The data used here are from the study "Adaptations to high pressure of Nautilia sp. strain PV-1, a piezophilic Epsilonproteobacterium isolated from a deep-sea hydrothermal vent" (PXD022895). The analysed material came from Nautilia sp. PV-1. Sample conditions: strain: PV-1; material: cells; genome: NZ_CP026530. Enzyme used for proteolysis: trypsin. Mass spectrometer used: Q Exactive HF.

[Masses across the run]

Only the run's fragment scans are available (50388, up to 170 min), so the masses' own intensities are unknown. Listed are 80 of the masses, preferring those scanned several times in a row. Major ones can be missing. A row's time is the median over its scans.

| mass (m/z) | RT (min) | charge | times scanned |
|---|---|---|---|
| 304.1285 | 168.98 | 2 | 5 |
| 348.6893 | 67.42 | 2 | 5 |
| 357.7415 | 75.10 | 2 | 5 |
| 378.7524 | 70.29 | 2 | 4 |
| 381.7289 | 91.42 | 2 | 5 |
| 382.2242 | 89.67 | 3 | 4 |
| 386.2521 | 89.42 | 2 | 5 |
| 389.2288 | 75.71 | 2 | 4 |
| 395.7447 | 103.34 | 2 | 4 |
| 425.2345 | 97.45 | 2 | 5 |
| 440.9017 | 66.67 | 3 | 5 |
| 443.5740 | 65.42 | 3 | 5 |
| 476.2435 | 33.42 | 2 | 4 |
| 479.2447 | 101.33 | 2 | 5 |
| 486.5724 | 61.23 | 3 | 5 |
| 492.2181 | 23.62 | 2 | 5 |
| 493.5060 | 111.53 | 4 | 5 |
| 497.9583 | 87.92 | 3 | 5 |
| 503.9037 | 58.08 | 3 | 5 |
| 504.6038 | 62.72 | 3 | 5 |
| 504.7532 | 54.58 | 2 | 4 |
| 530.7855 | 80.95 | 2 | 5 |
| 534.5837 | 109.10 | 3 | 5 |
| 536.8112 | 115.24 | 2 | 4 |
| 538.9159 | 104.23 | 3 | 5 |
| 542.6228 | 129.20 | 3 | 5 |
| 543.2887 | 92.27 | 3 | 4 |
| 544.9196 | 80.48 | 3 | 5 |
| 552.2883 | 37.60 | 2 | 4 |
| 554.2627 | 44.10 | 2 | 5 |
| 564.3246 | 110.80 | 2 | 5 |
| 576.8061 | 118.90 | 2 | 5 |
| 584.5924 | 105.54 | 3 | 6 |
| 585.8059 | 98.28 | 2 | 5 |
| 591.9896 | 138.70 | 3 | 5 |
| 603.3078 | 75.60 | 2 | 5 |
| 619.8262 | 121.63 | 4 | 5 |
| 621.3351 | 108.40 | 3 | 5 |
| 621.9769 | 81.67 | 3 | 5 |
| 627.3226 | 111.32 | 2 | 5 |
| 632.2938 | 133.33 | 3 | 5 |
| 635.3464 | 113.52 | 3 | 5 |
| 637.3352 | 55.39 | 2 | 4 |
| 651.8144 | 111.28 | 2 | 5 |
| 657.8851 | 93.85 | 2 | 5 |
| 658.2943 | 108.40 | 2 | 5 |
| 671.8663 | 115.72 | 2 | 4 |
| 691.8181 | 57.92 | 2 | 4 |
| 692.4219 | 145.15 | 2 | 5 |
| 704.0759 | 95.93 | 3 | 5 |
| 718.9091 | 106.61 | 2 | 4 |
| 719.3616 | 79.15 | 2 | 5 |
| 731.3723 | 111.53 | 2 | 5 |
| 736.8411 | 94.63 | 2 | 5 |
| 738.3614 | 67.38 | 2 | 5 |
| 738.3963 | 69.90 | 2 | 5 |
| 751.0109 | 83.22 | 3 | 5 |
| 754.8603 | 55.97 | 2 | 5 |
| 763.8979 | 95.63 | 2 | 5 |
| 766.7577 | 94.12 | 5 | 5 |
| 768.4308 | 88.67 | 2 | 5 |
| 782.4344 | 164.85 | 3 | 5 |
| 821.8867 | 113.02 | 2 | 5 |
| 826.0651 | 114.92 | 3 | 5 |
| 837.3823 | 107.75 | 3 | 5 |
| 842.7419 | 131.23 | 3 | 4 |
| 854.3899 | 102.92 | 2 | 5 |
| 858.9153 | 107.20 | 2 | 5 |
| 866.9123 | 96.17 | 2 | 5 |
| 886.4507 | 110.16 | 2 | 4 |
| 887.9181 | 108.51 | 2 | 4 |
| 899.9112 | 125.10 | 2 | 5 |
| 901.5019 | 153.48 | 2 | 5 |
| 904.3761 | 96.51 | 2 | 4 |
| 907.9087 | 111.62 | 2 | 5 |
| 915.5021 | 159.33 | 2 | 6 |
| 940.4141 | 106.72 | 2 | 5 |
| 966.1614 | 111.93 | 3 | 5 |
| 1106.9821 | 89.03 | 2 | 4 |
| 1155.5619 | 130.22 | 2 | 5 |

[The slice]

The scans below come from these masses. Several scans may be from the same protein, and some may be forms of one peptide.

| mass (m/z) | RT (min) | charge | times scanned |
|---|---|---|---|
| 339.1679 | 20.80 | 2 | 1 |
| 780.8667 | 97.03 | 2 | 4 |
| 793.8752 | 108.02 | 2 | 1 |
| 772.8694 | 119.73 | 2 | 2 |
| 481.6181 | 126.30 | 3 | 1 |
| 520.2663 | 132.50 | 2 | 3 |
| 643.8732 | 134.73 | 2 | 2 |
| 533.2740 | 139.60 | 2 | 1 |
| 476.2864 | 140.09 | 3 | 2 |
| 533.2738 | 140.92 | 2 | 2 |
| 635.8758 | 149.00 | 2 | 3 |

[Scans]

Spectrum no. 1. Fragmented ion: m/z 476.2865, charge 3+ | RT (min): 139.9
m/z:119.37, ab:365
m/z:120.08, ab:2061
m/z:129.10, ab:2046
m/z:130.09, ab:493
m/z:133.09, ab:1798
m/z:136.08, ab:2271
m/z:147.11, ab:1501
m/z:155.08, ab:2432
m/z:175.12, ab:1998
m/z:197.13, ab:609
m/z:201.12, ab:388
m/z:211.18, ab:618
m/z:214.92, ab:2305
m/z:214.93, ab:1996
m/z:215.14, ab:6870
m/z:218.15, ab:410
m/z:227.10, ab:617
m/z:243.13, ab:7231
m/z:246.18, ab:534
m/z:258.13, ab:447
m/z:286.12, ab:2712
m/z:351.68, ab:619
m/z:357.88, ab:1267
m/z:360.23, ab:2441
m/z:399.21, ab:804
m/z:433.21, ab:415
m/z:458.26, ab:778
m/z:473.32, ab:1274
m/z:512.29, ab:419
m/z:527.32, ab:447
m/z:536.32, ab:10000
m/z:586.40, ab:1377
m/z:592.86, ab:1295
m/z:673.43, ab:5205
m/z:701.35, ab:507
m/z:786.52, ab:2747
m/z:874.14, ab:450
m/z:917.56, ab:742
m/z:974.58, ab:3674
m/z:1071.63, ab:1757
Candidates:
  IELPGMLSLLGKR: confident
Protein: Cytochrome D ubiquinol oxidase subunit I (NAMH_0093, B9L7C2, Nautilia profundicola)
Annotation:
* 155.08 = int PG
* 175.12 = y1
* 201.12 = int LS
* 215.14 = a2
* 243.13 = b2
* 286.12 = int PGM
* 357.88 = y10+++
* 360.23 = y3
* 399.21 = int LPGM
* 473.32 = y4
* 527.32 = y10-H2O++
* 536.32 = y10++
* 586.40 = y5
* 592.86 = y11++
* 673.43 = y6
* 786.52 = y7
* 917.56 = y8
* 974.58 = y9
* 1071.63 = y10

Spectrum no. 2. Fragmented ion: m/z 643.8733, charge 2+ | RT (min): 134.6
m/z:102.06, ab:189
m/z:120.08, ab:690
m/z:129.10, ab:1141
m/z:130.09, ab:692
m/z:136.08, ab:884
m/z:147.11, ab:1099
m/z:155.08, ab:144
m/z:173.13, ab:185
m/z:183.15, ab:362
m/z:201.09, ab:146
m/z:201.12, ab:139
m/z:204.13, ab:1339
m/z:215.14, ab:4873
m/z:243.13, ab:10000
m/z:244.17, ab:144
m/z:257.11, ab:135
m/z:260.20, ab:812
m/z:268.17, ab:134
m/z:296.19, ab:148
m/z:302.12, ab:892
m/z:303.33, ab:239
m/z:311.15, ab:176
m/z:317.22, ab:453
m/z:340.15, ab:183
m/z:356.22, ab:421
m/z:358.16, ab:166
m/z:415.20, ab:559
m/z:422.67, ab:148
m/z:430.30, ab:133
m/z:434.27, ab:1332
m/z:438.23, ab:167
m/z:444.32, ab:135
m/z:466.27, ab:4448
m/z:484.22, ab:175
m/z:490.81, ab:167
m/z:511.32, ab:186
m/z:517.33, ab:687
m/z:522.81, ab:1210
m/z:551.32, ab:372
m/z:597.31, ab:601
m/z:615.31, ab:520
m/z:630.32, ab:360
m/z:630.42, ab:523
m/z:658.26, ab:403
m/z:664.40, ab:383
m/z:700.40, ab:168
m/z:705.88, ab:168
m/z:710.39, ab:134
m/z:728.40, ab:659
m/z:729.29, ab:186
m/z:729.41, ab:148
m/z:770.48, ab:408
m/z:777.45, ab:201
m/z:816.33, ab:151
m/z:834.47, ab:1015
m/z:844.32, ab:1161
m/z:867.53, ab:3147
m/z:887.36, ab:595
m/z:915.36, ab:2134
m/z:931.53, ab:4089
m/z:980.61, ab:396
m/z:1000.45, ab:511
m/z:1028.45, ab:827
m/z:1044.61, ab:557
Compared with scan 1, the neutral mass is about 140.11 Da lighter. Recurring here: that scan's b2. Shifted by that mass, divided by the ion's charge: scan 1's y8 to 777.45 (y7 here), y9 to 834.47 (y8 here), y10 to 931.53 (y9 here), y10++ to 466.27 (y9++ here), y11++ to 522.81 (y10++ here).
Candidates:
  IELPGM[Oxidation]LSLLGK: confident
Protein: Cytochrome D ubiquinol oxidase subunit I (NAMH_0093, B9L7C2, Nautilia profundicola)
Annotation:
* 102.06 = imm(E)
* 129.10 = y1-H2O
* 130.09 = y1-NH3
* 147.11 = y1
* 155.08 = int PG
* 173.13 = int LS-CO
* 201.12 = int LS
* 204.13 = y2
* 215.14 = a2
* 243.13 = b2
* 268.17 = int LPG
* 302.12 = int PGM[Oxidation]
* 317.22 = y3
* 356.22 = b3
* 415.20 = int LPGM[Oxidation]
* 430.30 = y4
* 434.27 = y9-CH4SO++
* 466.27 = y9++
* 490.81 = y10-CH4SO++
* 517.33 = y5
* 522.81 = y10++
* 615.31 = int PGM[Oxidation]LSL
* 630.42 = y6
* 770.48 = y8-CH4SO
* 777.45 = y7
* 834.47 = y8
* 867.53 = y9-CH4SO
* 931.53 = y9
* 980.61 = y10-CH4SO
* 1044.61 = y10

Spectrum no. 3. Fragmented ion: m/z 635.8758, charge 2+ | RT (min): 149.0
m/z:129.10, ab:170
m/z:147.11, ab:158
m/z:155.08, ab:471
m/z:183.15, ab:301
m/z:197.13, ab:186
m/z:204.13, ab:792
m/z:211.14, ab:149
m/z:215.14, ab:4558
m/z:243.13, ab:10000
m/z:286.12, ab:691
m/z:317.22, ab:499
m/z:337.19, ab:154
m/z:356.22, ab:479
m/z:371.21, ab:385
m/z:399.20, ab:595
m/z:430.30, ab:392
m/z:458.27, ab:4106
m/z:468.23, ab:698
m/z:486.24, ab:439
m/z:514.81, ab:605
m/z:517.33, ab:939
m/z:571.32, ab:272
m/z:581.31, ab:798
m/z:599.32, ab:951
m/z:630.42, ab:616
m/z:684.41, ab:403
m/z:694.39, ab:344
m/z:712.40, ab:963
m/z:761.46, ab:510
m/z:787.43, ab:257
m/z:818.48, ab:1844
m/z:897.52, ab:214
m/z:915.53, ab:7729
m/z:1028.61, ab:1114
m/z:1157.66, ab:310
Compared with scan 2, the neutral mass is about 15.99 Da lighter. Recurring here: that scan's b2, b3, y1, y2, y3, y4, y5 and y6. Moved by the same mass, divided by the ion's charge: that scan's y7 to 761.46, y8 to 818.48, y9 to 915.53, y9++ to 458.27, y10 to 1028.61.
Candidates:
  IELPGMLSLLGK: confident
Protein: Cytochrome D ubiquinol oxidase subunit I (NAMH_0093, B9L7C2, Nautilia profundicola)
Annotation:
* 129.10 = y1-H2O
* 147.11 = y1
* 155.08 = int PG
* 183.15 = int LP-CO
* 204.13 = y2
* 211.14 = int LP
* 215.14 = a2
* 243.13 = b2
* 286.12 = int PGM
* 317.22 = y3
* 356.22 = b3
* 399.20 = int LPGM
* 430.30 = y4
* 458.27 = y9++
* 486.24 = int PGMLS
* 514.81 = y10++
* 517.33 = y5
* 599.32 = int PGMLSL
* 630.42 = y6
* 761.46 = y7
* 818.48 = y8
* 897.52 = y9-H2O
* 915.53 = y9
* 1028.61 = y10
* 1157.66 = y11

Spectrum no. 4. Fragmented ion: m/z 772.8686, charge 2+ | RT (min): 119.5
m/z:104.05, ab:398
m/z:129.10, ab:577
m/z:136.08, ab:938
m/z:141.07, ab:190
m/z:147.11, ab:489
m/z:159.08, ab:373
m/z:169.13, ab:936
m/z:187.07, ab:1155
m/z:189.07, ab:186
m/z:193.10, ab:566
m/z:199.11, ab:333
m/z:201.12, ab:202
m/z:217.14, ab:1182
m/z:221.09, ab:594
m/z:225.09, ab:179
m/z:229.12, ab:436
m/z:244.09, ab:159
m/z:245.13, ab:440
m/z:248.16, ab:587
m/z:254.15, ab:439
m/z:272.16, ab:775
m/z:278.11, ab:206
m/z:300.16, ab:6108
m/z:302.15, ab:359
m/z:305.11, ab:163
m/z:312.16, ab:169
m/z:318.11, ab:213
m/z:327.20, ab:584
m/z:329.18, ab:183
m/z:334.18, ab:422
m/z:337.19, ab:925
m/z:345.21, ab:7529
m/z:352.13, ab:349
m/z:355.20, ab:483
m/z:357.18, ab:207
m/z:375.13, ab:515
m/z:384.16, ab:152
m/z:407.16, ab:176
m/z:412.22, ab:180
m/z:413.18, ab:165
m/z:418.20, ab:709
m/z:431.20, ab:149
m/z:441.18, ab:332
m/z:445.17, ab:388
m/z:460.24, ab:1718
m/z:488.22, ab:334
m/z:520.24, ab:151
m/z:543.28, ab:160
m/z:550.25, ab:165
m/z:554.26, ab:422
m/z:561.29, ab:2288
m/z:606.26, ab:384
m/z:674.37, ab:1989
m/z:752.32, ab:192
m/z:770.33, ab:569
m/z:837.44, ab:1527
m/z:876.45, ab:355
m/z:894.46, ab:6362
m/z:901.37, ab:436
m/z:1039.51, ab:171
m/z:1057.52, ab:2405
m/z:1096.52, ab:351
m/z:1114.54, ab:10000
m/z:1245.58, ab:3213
Candidates:
  ADLMGYGYLTDPTK: confident
Protein: Cytochrome D ubiquinol oxidase subunit I (NAMH_0093, B9L7C2, Nautilia profundicola)
Annotation:
* 104.05 = imm(M)
* 129.10 = y1-H2O
* 136.08 = imm(Y)
* 147.11 = y1
* 159.08 = a2
* 187.07 = b2
* 189.07 = int MG
* 193.10 = int GY-CO
* 199.11 = int PT
* 201.12 = int DL-CO
* 217.14 = int LM-CO
* 221.09 = int GY
* 229.12 = int DL
* 245.13 = int LM
* 248.16 = y2
* 272.16 = a3
* 278.11 = int GYG
* 300.16 = b3
* 302.15 = int LMG
* 327.20 = y3-H2O
* 334.18 = int GYL
* 345.21 = y3
* 352.13 = int MGY
* 384.16 = int YGY
* 413.18 = b4-H2O
* 431.20 = b4
* 441.18 = int GYGY
* 460.24 = y4
* 488.22 = b5
* 543.28 = y5-H2O
* 561.29 = y5
* 674.37 = y6
* 837.44 = y7
* 876.45 = y8-H2O
* 894.46 = y8
* 1039.51 = y9-H2O
* 1057.52 = y9
* 1096.52 = y10-H2O
* 1114.54 = y10
* 1245.58 = y11

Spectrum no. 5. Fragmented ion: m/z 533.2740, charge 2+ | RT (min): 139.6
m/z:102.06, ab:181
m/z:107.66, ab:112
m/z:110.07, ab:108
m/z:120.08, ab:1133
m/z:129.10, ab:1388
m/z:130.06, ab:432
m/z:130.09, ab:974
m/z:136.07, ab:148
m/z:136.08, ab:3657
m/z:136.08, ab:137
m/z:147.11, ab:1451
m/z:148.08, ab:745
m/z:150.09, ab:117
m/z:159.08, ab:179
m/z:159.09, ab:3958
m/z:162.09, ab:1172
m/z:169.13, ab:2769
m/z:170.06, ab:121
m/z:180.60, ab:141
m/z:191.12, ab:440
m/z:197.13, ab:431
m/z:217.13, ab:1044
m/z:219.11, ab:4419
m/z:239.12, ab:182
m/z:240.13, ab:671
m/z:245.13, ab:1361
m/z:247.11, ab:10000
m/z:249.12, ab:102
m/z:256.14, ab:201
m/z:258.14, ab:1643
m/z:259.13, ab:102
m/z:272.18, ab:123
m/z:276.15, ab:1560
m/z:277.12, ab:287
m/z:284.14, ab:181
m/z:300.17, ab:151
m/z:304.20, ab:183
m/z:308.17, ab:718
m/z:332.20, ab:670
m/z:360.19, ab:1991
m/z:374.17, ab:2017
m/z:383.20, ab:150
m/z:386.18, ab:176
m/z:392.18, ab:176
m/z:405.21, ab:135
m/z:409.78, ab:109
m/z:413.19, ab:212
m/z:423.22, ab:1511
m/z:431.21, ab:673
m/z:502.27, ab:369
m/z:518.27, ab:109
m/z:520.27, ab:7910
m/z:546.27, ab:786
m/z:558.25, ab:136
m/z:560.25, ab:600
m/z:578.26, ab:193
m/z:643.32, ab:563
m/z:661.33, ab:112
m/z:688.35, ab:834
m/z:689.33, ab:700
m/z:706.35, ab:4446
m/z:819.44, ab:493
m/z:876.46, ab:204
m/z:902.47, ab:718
Candidates:
  [Delta:H(2)C(2)]-YGIWPFEK: probable
Protein: Cytochrome D ubiquinol oxidase subunit I (NAMH_0093, B9L7C2, Nautilia profundicola)
Annotation:
* 102.06 = imm(E)
* 120.08 = imm(F)
* 129.10 = y1-H2O
* 130.09 = y1-NH3
* 136.08 = imm(Y)
* 147.11 = y1
* 159.09 = imm(W)
* 162.09 = a1
* 217.13 = int PF-CO
* 219.11 = a2
* 245.13 = int PF
* 247.11 = b2
* 249.12 = int FE-CO
* 256.14 = int WP-CO
* 258.14 = y2-H2O
* 259.13 = y2-NH3
* 272.18 = int IW-CO
* 276.15 = y2
* 277.12 = int FE
* 284.14 = int WP
* 300.17 = int IW
* 332.20 = a3
* 360.19 = b3
* 374.17 = int PFE
* 405.21 = y3-H2O
* 423.22 = y3
* 431.21 = int WPF
* 502.27 = y4-H2O
* 518.27 = a4
* 520.27 = y4
* 546.27 = b4
* 560.25 = int WPFE
* 643.32 = b5
* 688.35 = y5-H2O
* 689.33 = y5-NH3
* 706.35 = y5
* 819.44 = y6
* 876.46 = y7

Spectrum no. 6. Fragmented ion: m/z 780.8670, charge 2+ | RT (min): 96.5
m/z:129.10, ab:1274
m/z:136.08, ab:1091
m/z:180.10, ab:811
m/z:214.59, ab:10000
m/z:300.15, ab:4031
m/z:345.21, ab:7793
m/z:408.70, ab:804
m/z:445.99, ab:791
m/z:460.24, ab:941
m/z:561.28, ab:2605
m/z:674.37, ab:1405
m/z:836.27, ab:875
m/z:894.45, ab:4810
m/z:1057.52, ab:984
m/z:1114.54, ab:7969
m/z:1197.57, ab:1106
Relative to scan 4, this peptide measures about 16.00 Da heavier. The peaks in common include scan 4's b3, y3, y4, y5, y6, y8, y9 and y10.
Candidates:
  ADLM[Oxidation]GYGYLTDPTK: confident
Protein: Cytochrome D ubiquinol oxidase subunit I (NAMH_0093, B9L7C2, Nautilia profundicola)
Annotation:
* 129.10 = y1-H2O
* 136.08 = imm(Y)
* 300.15 = b3
* 345.21 = y3
* 460.24 = y4
* 561.28 = y5
* 674.37 = y6
* 894.45 = y8
* 1057.52 = y9
* 1114.54 = y10
* 1197.57 = y11-CH4SO

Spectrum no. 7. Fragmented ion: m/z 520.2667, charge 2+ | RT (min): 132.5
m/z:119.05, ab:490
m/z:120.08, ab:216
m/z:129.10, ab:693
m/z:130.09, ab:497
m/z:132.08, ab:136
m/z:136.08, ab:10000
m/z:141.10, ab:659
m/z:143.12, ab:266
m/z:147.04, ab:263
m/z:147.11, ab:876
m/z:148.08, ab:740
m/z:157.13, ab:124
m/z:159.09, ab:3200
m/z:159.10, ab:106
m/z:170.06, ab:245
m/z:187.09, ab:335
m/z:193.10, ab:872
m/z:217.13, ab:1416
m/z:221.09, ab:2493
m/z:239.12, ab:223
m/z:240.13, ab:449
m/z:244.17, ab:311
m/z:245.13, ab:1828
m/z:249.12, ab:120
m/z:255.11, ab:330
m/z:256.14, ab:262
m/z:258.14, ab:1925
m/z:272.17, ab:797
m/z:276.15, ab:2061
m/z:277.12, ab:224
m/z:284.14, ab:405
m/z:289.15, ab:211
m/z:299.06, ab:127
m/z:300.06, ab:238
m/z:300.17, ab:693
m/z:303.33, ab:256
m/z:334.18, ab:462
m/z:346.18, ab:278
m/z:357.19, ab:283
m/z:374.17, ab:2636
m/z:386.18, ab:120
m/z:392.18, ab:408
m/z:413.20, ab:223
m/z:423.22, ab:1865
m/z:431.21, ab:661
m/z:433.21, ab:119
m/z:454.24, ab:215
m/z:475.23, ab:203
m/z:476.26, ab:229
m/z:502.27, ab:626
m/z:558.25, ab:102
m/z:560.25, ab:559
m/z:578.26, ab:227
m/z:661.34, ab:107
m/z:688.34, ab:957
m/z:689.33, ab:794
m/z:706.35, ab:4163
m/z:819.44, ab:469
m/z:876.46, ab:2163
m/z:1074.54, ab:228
Compared with scan 5, this peptide measures about 26.01 Da lighter. Shared peaks include scan 5's y1, y2, y3, y5, y6 and y7. Shifted by that mass: that scan's b2 to 221.09, b3 to 334.18.
Candidates:
  YGIWPFEK: confident
Protein: Cytochrome D ubiquinol oxidase subunit I (NAMH_0093, B9L7C2, Nautilia profundicola)
Annotation:
* 120.08 = imm(F)
* 129.10 = y1-H2O
* 130.09 = y1-NH3
* 136.08 = imm(Y)
* 147.11 = y1
* 159.09 = imm(W)
* 193.10 = a2
* 217.13 = int PF-CO
* 221.09 = b2
* 245.13 = int PF
* 249.12 = int FE-CO
* 256.14 = int WP-CO
* 258.14 = y2-H2O
* 272.17 = int IW-CO
* 276.15 = y2
* 277.12 = int FE
* 284.14 = int WP
* 300.17 = int IW
* 334.18 = b3
* 357.19 = int GIW
* 374.17 = int PFE
* 423.22 = y3
* 431.21 = int WPF
* 454.24 = int GIWP
* 502.27 = y4-H2O
* 560.25 = int WPFE
* 688.34 = y5-H2O
* 689.33 = y5-NH3
* 706.35 = y5
* 819.44 = y6
* 876.46 = y7

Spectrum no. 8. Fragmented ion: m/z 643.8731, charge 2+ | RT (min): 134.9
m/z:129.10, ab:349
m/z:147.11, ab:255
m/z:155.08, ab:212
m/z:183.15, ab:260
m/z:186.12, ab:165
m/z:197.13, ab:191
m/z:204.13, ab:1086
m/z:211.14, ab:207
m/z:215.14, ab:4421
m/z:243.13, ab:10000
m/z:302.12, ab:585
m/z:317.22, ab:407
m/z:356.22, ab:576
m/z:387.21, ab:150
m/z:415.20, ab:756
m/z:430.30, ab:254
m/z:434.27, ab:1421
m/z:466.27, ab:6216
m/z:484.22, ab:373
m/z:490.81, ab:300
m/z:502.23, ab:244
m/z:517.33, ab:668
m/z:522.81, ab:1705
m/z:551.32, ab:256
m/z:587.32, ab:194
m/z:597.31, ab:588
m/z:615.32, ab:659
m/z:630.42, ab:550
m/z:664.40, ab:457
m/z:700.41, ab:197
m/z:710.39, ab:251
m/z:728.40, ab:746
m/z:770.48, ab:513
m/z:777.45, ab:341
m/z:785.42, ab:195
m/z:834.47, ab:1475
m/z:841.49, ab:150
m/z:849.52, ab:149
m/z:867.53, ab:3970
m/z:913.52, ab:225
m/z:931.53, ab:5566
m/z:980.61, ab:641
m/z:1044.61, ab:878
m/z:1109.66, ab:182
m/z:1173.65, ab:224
Same precursor as scan 2 and at about the same time. The peaks in common include scan 2's y5, y6, y7, y8, y9, y9++, y10 and y10++.
Candidates:
  IELPGM[Oxidation]LSLLGK: confident
Protein: Cytochrome D ubiquinol oxidase subunit I (NAMH_0093, B9L7C2, Nautilia profundicola)
Annotation:
* 129.10 = y1-H2O
* 147.11 = y1
* 155.08 = int PG
* 183.15 = int LP-CO
* 186.12 = y2-H2O
* 204.13 = y2
* 211.14 = int LP
* 215.14 = a2
* 243.13 = b2
* 302.12 = int PGM[Oxidation]
* 317.22 = y3
* 356.22 = b3
* 415.20 = int LPGM[Oxidation]
* 430.30 = y4
* 434.27 = y9-CH4SO++
* 466.27 = y9++
* 490.81 = y10-CH4SO++
* 502.23 = int PGM[Oxidation]LS
* 517.33 = y5
* 522.81 = y10++
* 615.32 = int PGM[Oxidation]LSL
* 630.42 = y6
* 770.48 = y8-CH4SO
* 777.45 = y7
* 834.47 = y8
* 867.53 = y9-CH4SO
* 913.52 = y9-H2O
* 931.53 = y9
* 980.61 = y10-CH4SO
* 1044.61 = y10
* 1109.66 = y11-CH4SO
* 1173.65 = y11

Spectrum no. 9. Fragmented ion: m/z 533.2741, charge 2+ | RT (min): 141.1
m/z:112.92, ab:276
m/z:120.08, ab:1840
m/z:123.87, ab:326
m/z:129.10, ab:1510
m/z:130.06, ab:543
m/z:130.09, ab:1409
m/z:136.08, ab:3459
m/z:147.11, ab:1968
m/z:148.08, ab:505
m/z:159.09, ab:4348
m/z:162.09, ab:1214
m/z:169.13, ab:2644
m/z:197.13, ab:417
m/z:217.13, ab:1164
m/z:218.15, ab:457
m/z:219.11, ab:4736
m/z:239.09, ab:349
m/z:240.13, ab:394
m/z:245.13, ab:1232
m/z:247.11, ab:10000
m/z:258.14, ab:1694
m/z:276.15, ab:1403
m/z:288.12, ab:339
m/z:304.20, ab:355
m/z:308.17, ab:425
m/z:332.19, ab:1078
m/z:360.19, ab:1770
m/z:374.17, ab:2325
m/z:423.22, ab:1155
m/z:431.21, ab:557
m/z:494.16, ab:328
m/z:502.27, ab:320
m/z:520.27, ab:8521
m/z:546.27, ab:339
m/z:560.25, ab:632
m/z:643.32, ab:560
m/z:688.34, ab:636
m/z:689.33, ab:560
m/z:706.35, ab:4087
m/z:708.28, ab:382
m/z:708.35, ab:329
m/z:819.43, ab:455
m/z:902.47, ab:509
Same precursor as scan 5, but 2 min later. Shared peaks include that scan's b4, b5, y1, y2, y3, y4, y5 and y6.
Candidates:
  [Delta:H(2)C(2)]-YGIWPFEK: likely
Protein: Cytochrome D ubiquinol oxidase subunit I (NAMH_0093, B9L7C2, Nautilia profundicola), if the peptide is right
Annotation:
* 120.08 = imm(F)
* 129.10 = y1-H2O
* 130.09 = y1-NH3
* 136.08 = imm(Y)
* 147.11 = y1
* 159.09 = imm(W)
* 162.09 = a1
* 217.13 = int PF-CO
* 219.11 = a2
* 245.13 = int PF
* 247.11 = b2
* 258.14 = y2-H2O
* 276.15 = y2
* 332.19 = a3
* 360.19 = b3
* 374.17 = int PFE
* 423.22 = y3
* 431.21 = int WPF
* 502.27 = y4-H2O
* 520.27 = y4
* 546.27 = b4
* 560.25 = int WPFE
* 643.32 = b5
* 688.34 = y5-H2O
* 689.33 = y5-NH3
* 706.35 = y5
* 819.43 = y6

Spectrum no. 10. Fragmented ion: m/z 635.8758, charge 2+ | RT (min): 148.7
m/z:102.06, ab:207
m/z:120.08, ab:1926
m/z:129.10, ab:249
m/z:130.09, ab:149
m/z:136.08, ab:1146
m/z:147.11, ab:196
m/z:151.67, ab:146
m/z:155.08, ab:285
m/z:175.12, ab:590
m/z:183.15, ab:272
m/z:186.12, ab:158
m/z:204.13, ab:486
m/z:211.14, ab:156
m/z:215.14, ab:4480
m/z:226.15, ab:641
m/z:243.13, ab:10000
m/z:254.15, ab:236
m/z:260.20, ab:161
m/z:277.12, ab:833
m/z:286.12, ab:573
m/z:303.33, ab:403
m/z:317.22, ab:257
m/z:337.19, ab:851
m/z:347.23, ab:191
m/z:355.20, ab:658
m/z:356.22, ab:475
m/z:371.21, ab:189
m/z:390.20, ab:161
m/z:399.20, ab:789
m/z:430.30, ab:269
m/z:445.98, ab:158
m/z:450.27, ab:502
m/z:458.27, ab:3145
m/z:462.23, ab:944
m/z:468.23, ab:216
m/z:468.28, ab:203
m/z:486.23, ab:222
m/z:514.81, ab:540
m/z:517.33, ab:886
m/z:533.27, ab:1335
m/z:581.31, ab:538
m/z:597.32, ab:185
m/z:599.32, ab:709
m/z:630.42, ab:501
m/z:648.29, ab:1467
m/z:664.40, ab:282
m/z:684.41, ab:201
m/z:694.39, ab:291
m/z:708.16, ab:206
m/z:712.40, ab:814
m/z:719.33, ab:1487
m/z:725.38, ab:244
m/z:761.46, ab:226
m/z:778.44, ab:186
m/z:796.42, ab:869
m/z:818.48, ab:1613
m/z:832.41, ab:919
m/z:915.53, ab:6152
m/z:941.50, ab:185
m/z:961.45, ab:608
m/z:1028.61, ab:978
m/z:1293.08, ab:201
The same precursor as scan 3 and at about the same time. Shared peaks include scan 3's y5, y6, y7, y8, y9, y9++, y10 and y10++.
Candidates:
  IELPGMLSLLGK: confident
Protein: Cytochrome D ubiquinol oxidase subunit I (NAMH_0093, B9L7C2, Nautilia profundicola)
Annotation:
* 102.06 = imm(E)
* 129.10 = y1-H2O
* 130.09 = y1-NH3
* 147.11 = y1
* 155.08 = int PG
* 183.15 = int LP-CO
* 186.12 = y2-H2O
* 204.13 = y2
* 211.14 = int LP
* 215.14 = a2
* 243.13 = b2
* 286.12 = int PGM
* 317.22 = y3
* 356.22 = b3
* 399.20 = int LPGM
* 430.30 = y4
* 458.27 = y9++
* 486.23 = int PGMLS
* 514.81 = y10++
* 517.33 = y5
* 599.32 = int PGMLSL
* 630.42 = y6
* 761.46 = y7
* 818.48 = y8
* 915.53 = y9
* 1028.61 = y10

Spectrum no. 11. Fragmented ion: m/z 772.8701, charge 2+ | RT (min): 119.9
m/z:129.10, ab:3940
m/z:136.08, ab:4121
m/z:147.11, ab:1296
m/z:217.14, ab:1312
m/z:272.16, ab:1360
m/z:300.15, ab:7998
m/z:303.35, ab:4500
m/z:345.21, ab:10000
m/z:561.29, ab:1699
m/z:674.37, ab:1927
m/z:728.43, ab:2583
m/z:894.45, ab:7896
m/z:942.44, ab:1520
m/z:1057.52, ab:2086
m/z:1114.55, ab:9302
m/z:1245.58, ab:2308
The same precursor as scan 4 and at about the same time. The peaks in common include that scan's y1, y3, y5, y6, y8, y9, y10 and y11.
Candidates:
  ADLMGYGYLTDPTK: confident
Protein: Cytochrome D ubiquinol oxidase subunit I (NAMH_0093, B9L7C2, Nautilia profundicola)
Annotation:
* 129.10 = y1-H2O
* 136.08 = imm(Y)
* 147.11 = y1
* 272.16 = a3
* 300.15 = b3
* 345.21 = y3
* 561.29 = y5
* 674.37 = y6
* 894.45 = y8
* 1057.52 = y9
* 1114.55 = y10
* 1245.58 = y11

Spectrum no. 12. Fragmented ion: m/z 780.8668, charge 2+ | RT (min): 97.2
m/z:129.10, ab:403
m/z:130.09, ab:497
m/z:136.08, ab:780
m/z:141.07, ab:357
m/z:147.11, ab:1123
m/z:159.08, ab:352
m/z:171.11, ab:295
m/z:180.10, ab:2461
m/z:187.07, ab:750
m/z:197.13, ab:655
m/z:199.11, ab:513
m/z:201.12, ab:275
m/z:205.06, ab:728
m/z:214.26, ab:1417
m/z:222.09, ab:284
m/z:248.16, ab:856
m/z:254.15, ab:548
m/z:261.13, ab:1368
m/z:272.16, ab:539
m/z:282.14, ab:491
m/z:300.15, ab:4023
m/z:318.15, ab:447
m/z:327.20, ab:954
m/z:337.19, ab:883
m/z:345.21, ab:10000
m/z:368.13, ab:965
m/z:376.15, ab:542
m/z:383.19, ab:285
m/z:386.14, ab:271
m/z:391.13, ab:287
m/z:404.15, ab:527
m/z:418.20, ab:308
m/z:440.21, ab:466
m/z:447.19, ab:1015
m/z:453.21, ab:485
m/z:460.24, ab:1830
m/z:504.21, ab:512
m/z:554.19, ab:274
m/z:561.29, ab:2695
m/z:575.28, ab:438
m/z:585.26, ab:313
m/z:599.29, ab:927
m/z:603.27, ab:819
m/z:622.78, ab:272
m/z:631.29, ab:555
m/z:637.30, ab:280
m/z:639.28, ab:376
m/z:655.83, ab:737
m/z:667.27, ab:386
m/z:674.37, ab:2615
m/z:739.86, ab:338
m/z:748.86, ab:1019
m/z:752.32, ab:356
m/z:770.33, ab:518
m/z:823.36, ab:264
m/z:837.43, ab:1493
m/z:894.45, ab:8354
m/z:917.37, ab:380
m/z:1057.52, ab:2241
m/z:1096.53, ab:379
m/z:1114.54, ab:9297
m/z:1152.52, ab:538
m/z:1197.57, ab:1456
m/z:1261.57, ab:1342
The same precursor as scan 6. Recurring here: scan 6's b3, y3, y4, y5, y6, y8, y9 and y10.
Candidates:
  ADLM[Oxidation]GYGYLTDPTK: confident
Protein: Cytochrome D ubiquinol oxidase subunit I (NAMH_0093, B9L7C2, Nautilia profundicola)
Annotation:
* 129.10 = y1-H2O
* 130.09 = y1-NH3
* 136.08 = imm(Y)
* 147.11 = y1
* 159.08 = a2
* 171.11 = int PT-CO
* 187.07 = b2
* 199.11 = int PT
* 205.06 = int M[Oxidation]G
* 248.16 = y2
* 261.13 = int LM[Oxidation]
* 272.16 = a3
* 282.14 = b3-H2O
* 300.15 = b3
* 318.15 = int LM[Oxidation]G
* 327.20 = y3-H2O
* 345.21 = y3
* 368.13 = int M[Oxidation]GY
* 376.15 = int DLM[Oxidation]
* 383.19 = b4-CH4SO
* 440.21 = b5-CH4SO
* 447.19 = b4
* 460.24 = y4
* 504.21 = b5
* 561.29 = y5
* 599.29 = y11-CH4SO++
* 603.27 = b6-CH4SO
* 622.78 = y11-NH3++
* 631.29 = y11++
* 639.28 = a6
* 667.27 = b6
* 674.37 = y6
* 748.86 = precursor-CH4SO++
* 823.36 = b8-CH4SO
* 837.43 = y7
* 894.45 = y8
* 1057.52 = y9
* 1096.53 = y10-H2O
* 1114.54 = y10
* 1152.52 = b11-CH4SO
* 1197.57 = y11-CH4SO
* 1261.57 = y11

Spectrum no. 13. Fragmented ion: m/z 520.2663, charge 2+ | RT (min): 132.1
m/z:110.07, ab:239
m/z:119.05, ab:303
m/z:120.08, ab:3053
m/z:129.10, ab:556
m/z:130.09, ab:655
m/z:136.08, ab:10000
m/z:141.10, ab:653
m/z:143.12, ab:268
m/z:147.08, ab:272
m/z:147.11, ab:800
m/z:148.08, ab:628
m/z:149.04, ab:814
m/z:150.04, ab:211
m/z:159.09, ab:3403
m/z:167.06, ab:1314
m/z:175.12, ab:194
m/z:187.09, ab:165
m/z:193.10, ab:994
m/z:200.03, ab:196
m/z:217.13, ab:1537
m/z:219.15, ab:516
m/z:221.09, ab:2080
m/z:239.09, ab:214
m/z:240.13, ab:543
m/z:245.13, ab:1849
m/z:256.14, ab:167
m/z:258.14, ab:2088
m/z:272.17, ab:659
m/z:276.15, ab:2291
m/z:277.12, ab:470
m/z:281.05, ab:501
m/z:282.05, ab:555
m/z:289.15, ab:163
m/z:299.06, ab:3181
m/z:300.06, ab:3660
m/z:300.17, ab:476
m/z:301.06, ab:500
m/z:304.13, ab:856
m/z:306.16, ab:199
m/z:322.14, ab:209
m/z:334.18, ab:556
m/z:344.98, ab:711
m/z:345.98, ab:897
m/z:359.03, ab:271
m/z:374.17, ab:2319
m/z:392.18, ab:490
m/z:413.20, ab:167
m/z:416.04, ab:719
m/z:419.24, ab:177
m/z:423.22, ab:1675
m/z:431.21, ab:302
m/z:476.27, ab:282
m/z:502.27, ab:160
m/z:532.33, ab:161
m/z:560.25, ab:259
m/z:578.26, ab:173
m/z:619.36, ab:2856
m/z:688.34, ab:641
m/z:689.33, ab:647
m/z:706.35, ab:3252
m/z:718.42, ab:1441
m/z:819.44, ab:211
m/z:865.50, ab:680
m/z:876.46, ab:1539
Same precursor as scan 7 and at about the same time. Recurring here: that scan's b2, b3, y1, y2, y3, y5, y6 and y7.
Candidates:
  YGIWPFEK: confident
Protein: Cytochrome D ubiquinol oxidase subunit I (NAMH_0093, B9L7C2, Nautilia profundicola)
Annotation:
* 120.08 = imm(F)
* 129.10 = y1-H2O
* 130.09 = y1-NH3
* 136.08 = imm(Y)
* 147.11 = y1
* 159.09 = imm(W)
* 193.10 = a2
* 217.13 = int PF-CO
* 221.09 = b2
* 245.13 = int PF
* 258.14 = y2-H2O
* 272.17 = int IW-CO
* 276.15 = y2
* 277.12 = int FE
* 300.17 = int IW
* 334.18 = b3
* 374.17 = int PFE
* 423.22 = y3
* 431.21 = int WPF
* 502.27 = y4-H2O
* 560.25 = int WPFE
* 688.34 = y5-H2O
* 689.33 = y5-NH3
* 706.35 = y5
* 819.44 = y6
* 876.46 = y7

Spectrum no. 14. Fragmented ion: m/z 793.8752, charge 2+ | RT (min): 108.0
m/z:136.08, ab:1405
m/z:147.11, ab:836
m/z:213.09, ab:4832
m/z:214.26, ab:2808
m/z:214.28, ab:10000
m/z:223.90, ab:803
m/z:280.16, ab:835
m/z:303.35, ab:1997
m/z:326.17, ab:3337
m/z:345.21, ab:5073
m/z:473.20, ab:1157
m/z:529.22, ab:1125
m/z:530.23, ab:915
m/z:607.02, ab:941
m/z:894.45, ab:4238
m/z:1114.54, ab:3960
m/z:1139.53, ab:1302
Compared with scan 6, this peptide measures about 26.02 Da heavier. Shared peaks include scan 6's y3, y8 and y10. Shifted by that mass: that scan's b3 to 326.17.
Candidates:
  [Delta:H(2)C(2)]-ADLM[Oxidation]GYGYLTDPTK: probable
Protein: Cytochrome D ubiquinol oxidase subunit I (NAMH_0093, B9L7C2, Nautilia profundicola)
Annotation:
* 136.08 = imm(Y)
* 147.11 = y1
* 213.09 = b2
* 326.17 = b3
* 345.21 = y3
* 473.20 = b4
* 530.23 = b5
* 894.45 = y8
* 1114.54 = y10

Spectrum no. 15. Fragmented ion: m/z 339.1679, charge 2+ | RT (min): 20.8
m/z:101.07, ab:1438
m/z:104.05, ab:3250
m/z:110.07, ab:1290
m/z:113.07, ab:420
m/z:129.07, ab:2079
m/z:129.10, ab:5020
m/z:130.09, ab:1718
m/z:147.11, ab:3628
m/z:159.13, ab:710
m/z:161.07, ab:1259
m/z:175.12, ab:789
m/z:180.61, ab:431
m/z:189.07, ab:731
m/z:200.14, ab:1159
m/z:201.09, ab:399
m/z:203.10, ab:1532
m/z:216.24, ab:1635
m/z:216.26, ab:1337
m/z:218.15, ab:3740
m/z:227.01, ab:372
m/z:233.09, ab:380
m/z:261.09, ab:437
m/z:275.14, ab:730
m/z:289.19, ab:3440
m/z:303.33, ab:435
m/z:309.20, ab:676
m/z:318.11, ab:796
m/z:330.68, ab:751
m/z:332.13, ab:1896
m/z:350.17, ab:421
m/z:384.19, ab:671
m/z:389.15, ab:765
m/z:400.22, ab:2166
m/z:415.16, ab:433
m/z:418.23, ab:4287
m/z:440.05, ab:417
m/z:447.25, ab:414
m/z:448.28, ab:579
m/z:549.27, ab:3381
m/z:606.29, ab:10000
Candidates:
  AGMEAAK: confident
Protein: Cytochrome D ubiquinol oxidase subunit I (NAMH_0093, B9L7C2, Nautilia profundicola)
Annotation:
* 101.07 = a2
* 104.05 = imm(M)
* 129.07 = b2
* 129.10 = y1-H2O
* 130.09 = y1-NH3
* 147.11 = y1
* 161.07 = int GM-CO
* 189.07 = int GM
* 200.14 = y2-H2O
* 201.09 = int EA
* 218.15 = y2
* 233.09 = int ME-CO
* 261.09 = int ME
* 275.14 = y5++
* 289.19 = y3
* 318.11 = int GME
* 332.13 = int MEA
* 389.15 = b4
* 400.22 = y4-H2O
* 418.23 = y4
* 549.27 = y5
* 606.29 = y6

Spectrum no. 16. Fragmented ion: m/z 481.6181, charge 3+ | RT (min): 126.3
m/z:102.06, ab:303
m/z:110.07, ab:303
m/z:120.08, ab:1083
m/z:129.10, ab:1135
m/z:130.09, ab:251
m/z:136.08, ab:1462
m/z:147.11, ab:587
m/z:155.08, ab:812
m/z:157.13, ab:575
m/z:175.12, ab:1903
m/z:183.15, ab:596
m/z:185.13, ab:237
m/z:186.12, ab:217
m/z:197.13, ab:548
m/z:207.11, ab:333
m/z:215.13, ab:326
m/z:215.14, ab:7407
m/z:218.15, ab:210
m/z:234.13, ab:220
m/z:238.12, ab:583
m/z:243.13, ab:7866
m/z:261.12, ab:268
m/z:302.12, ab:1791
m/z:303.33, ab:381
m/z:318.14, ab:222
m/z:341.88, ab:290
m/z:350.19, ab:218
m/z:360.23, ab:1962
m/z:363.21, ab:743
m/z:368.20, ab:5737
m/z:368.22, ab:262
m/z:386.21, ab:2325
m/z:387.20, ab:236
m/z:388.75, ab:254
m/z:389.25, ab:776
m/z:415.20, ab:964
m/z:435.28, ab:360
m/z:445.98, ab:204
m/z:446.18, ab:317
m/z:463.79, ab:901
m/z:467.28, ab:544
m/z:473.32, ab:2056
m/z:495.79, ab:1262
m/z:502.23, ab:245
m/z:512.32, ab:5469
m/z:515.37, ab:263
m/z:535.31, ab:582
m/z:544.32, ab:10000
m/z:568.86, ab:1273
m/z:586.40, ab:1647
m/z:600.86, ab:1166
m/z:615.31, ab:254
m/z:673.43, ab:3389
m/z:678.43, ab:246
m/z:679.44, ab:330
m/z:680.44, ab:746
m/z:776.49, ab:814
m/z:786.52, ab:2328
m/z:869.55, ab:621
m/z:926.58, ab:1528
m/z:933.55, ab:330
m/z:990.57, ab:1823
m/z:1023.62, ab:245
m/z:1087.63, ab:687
Relative to scan 1, the neutral mass is about 15.99 Da heavier. Shared peaks include scan 1's b2, y1, y3, y4, y5, y6 and y7. Shifted by that mass, divided by the ion's charge: that scan's y8 to 933.55, y9 to 990.57, y10 to 1087.63, y10++ to 544.32, y10+++ to 363.21.
Candidates:
  IELPGM[Oxidation]LSLLGKR: confident
Protein: Cytochrome D ubiquinol oxidase subunit I (NAMH_0093, B9L7C2, Nautilia profundicola)
Annotation:
* 102.06 = imm(E)
* 155.08 = int PG
* 175.12 = y1
* 186.12 = int GK
* 215.14 = a2
* 243.13 = b2
* 261.12 = int M[Oxidation]L
* 302.12 = int PGM[Oxidation]
* 360.23 = y3
* 363.21 = y10+++
* 415.20 = int LPGM[Oxidation]
* 435.28 = y8-CH4SO++
* 463.79 = y9-CH4SO++
* 467.28 = y8++
* 473.32 = y4
* 495.79 = y9++
* 502.23 = int PGM[Oxidation]LS
* 512.32 = y10-CH4SO++
* 535.31 = y10-H2O++
* 544.32 = y10++
* 568.86 = y11-CH4SO++
* 586.40 = y5
* 600.86 = y11++
* 673.43 = y6
* 786.52 = y7
* 869.55 = y8-CH4SO
* 926.58 = y9-CH4SO
* 933.55 = y8
* 990.57 = y9
* 1023.62 = y10-CH4SO
* 1087.63 = y10

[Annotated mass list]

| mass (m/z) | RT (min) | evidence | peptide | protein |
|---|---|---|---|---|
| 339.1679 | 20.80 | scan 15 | AGMEAAK | Cytochrome D ubiquinol oxidase subunit I (B9L7C2) |
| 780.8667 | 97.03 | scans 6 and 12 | ADLM[Oxidation]GYGYLTDPTK | Cytochrome D ubiquinol oxidase subunit I (B9L7C2) |
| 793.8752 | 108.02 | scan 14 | [Delta:H(2)C(2)]-ADLM[Oxidation]GYGYLTDPTK | Cytochrome D ubiquinol oxidase subunit I (B9L7C2) |
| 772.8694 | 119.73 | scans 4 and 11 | ADLMGYGYLTDPTK | Cytochrome D ubiquinol oxidase subunit I (B9L7C2) |
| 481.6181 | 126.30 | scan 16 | IELPGM[Oxidation]LSLLGKR | Cytochrome D ubiquinol oxidase subunit I (B9L7C2) |
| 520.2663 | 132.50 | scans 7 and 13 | YGIWPFEK | Cytochrome D ubiquinol oxidase subunit I (B9L7C2) |
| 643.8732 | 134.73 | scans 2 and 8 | IELPGM[Oxidation]LSLLGK | Cytochrome D ubiquinol oxidase subunit I (B9L7C2) |
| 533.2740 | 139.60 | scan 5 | [Delta:H(2)C(2)]-YGIWPFEK | Cytochrome D ubiquinol oxidase subunit I (B9L7C2) |
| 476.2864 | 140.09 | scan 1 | IELPGMLSLLGKR | Cytochrome D ubiquinol oxidase subunit I (B9L7C2) |
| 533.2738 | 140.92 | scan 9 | [Delta:H(2)C(2)]-YGIWPFEK (uncertain) | Cytochrome D ubiquinol oxidase subunit I (B9L7C2), if the peptide is right |
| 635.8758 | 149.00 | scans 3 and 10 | IELPGMLSLLGK | Cytochrome D ubiquinol oxidase subunit I (B9L7C2) |

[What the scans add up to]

- Scans 1, 2, 3, 4, 5, 6, 7, 8, 10, 11, 12, 13, 14, 15 and 16: 5 peptides of Cytochrome D ubiquinol oxidase subunit I (NAMH_0093, B9L7C2, Nautilia profundicola). These scans cover residues 297-309, 328-335, 360-366 and 384-397 of its 524 residues. Scan 9 may belong here too.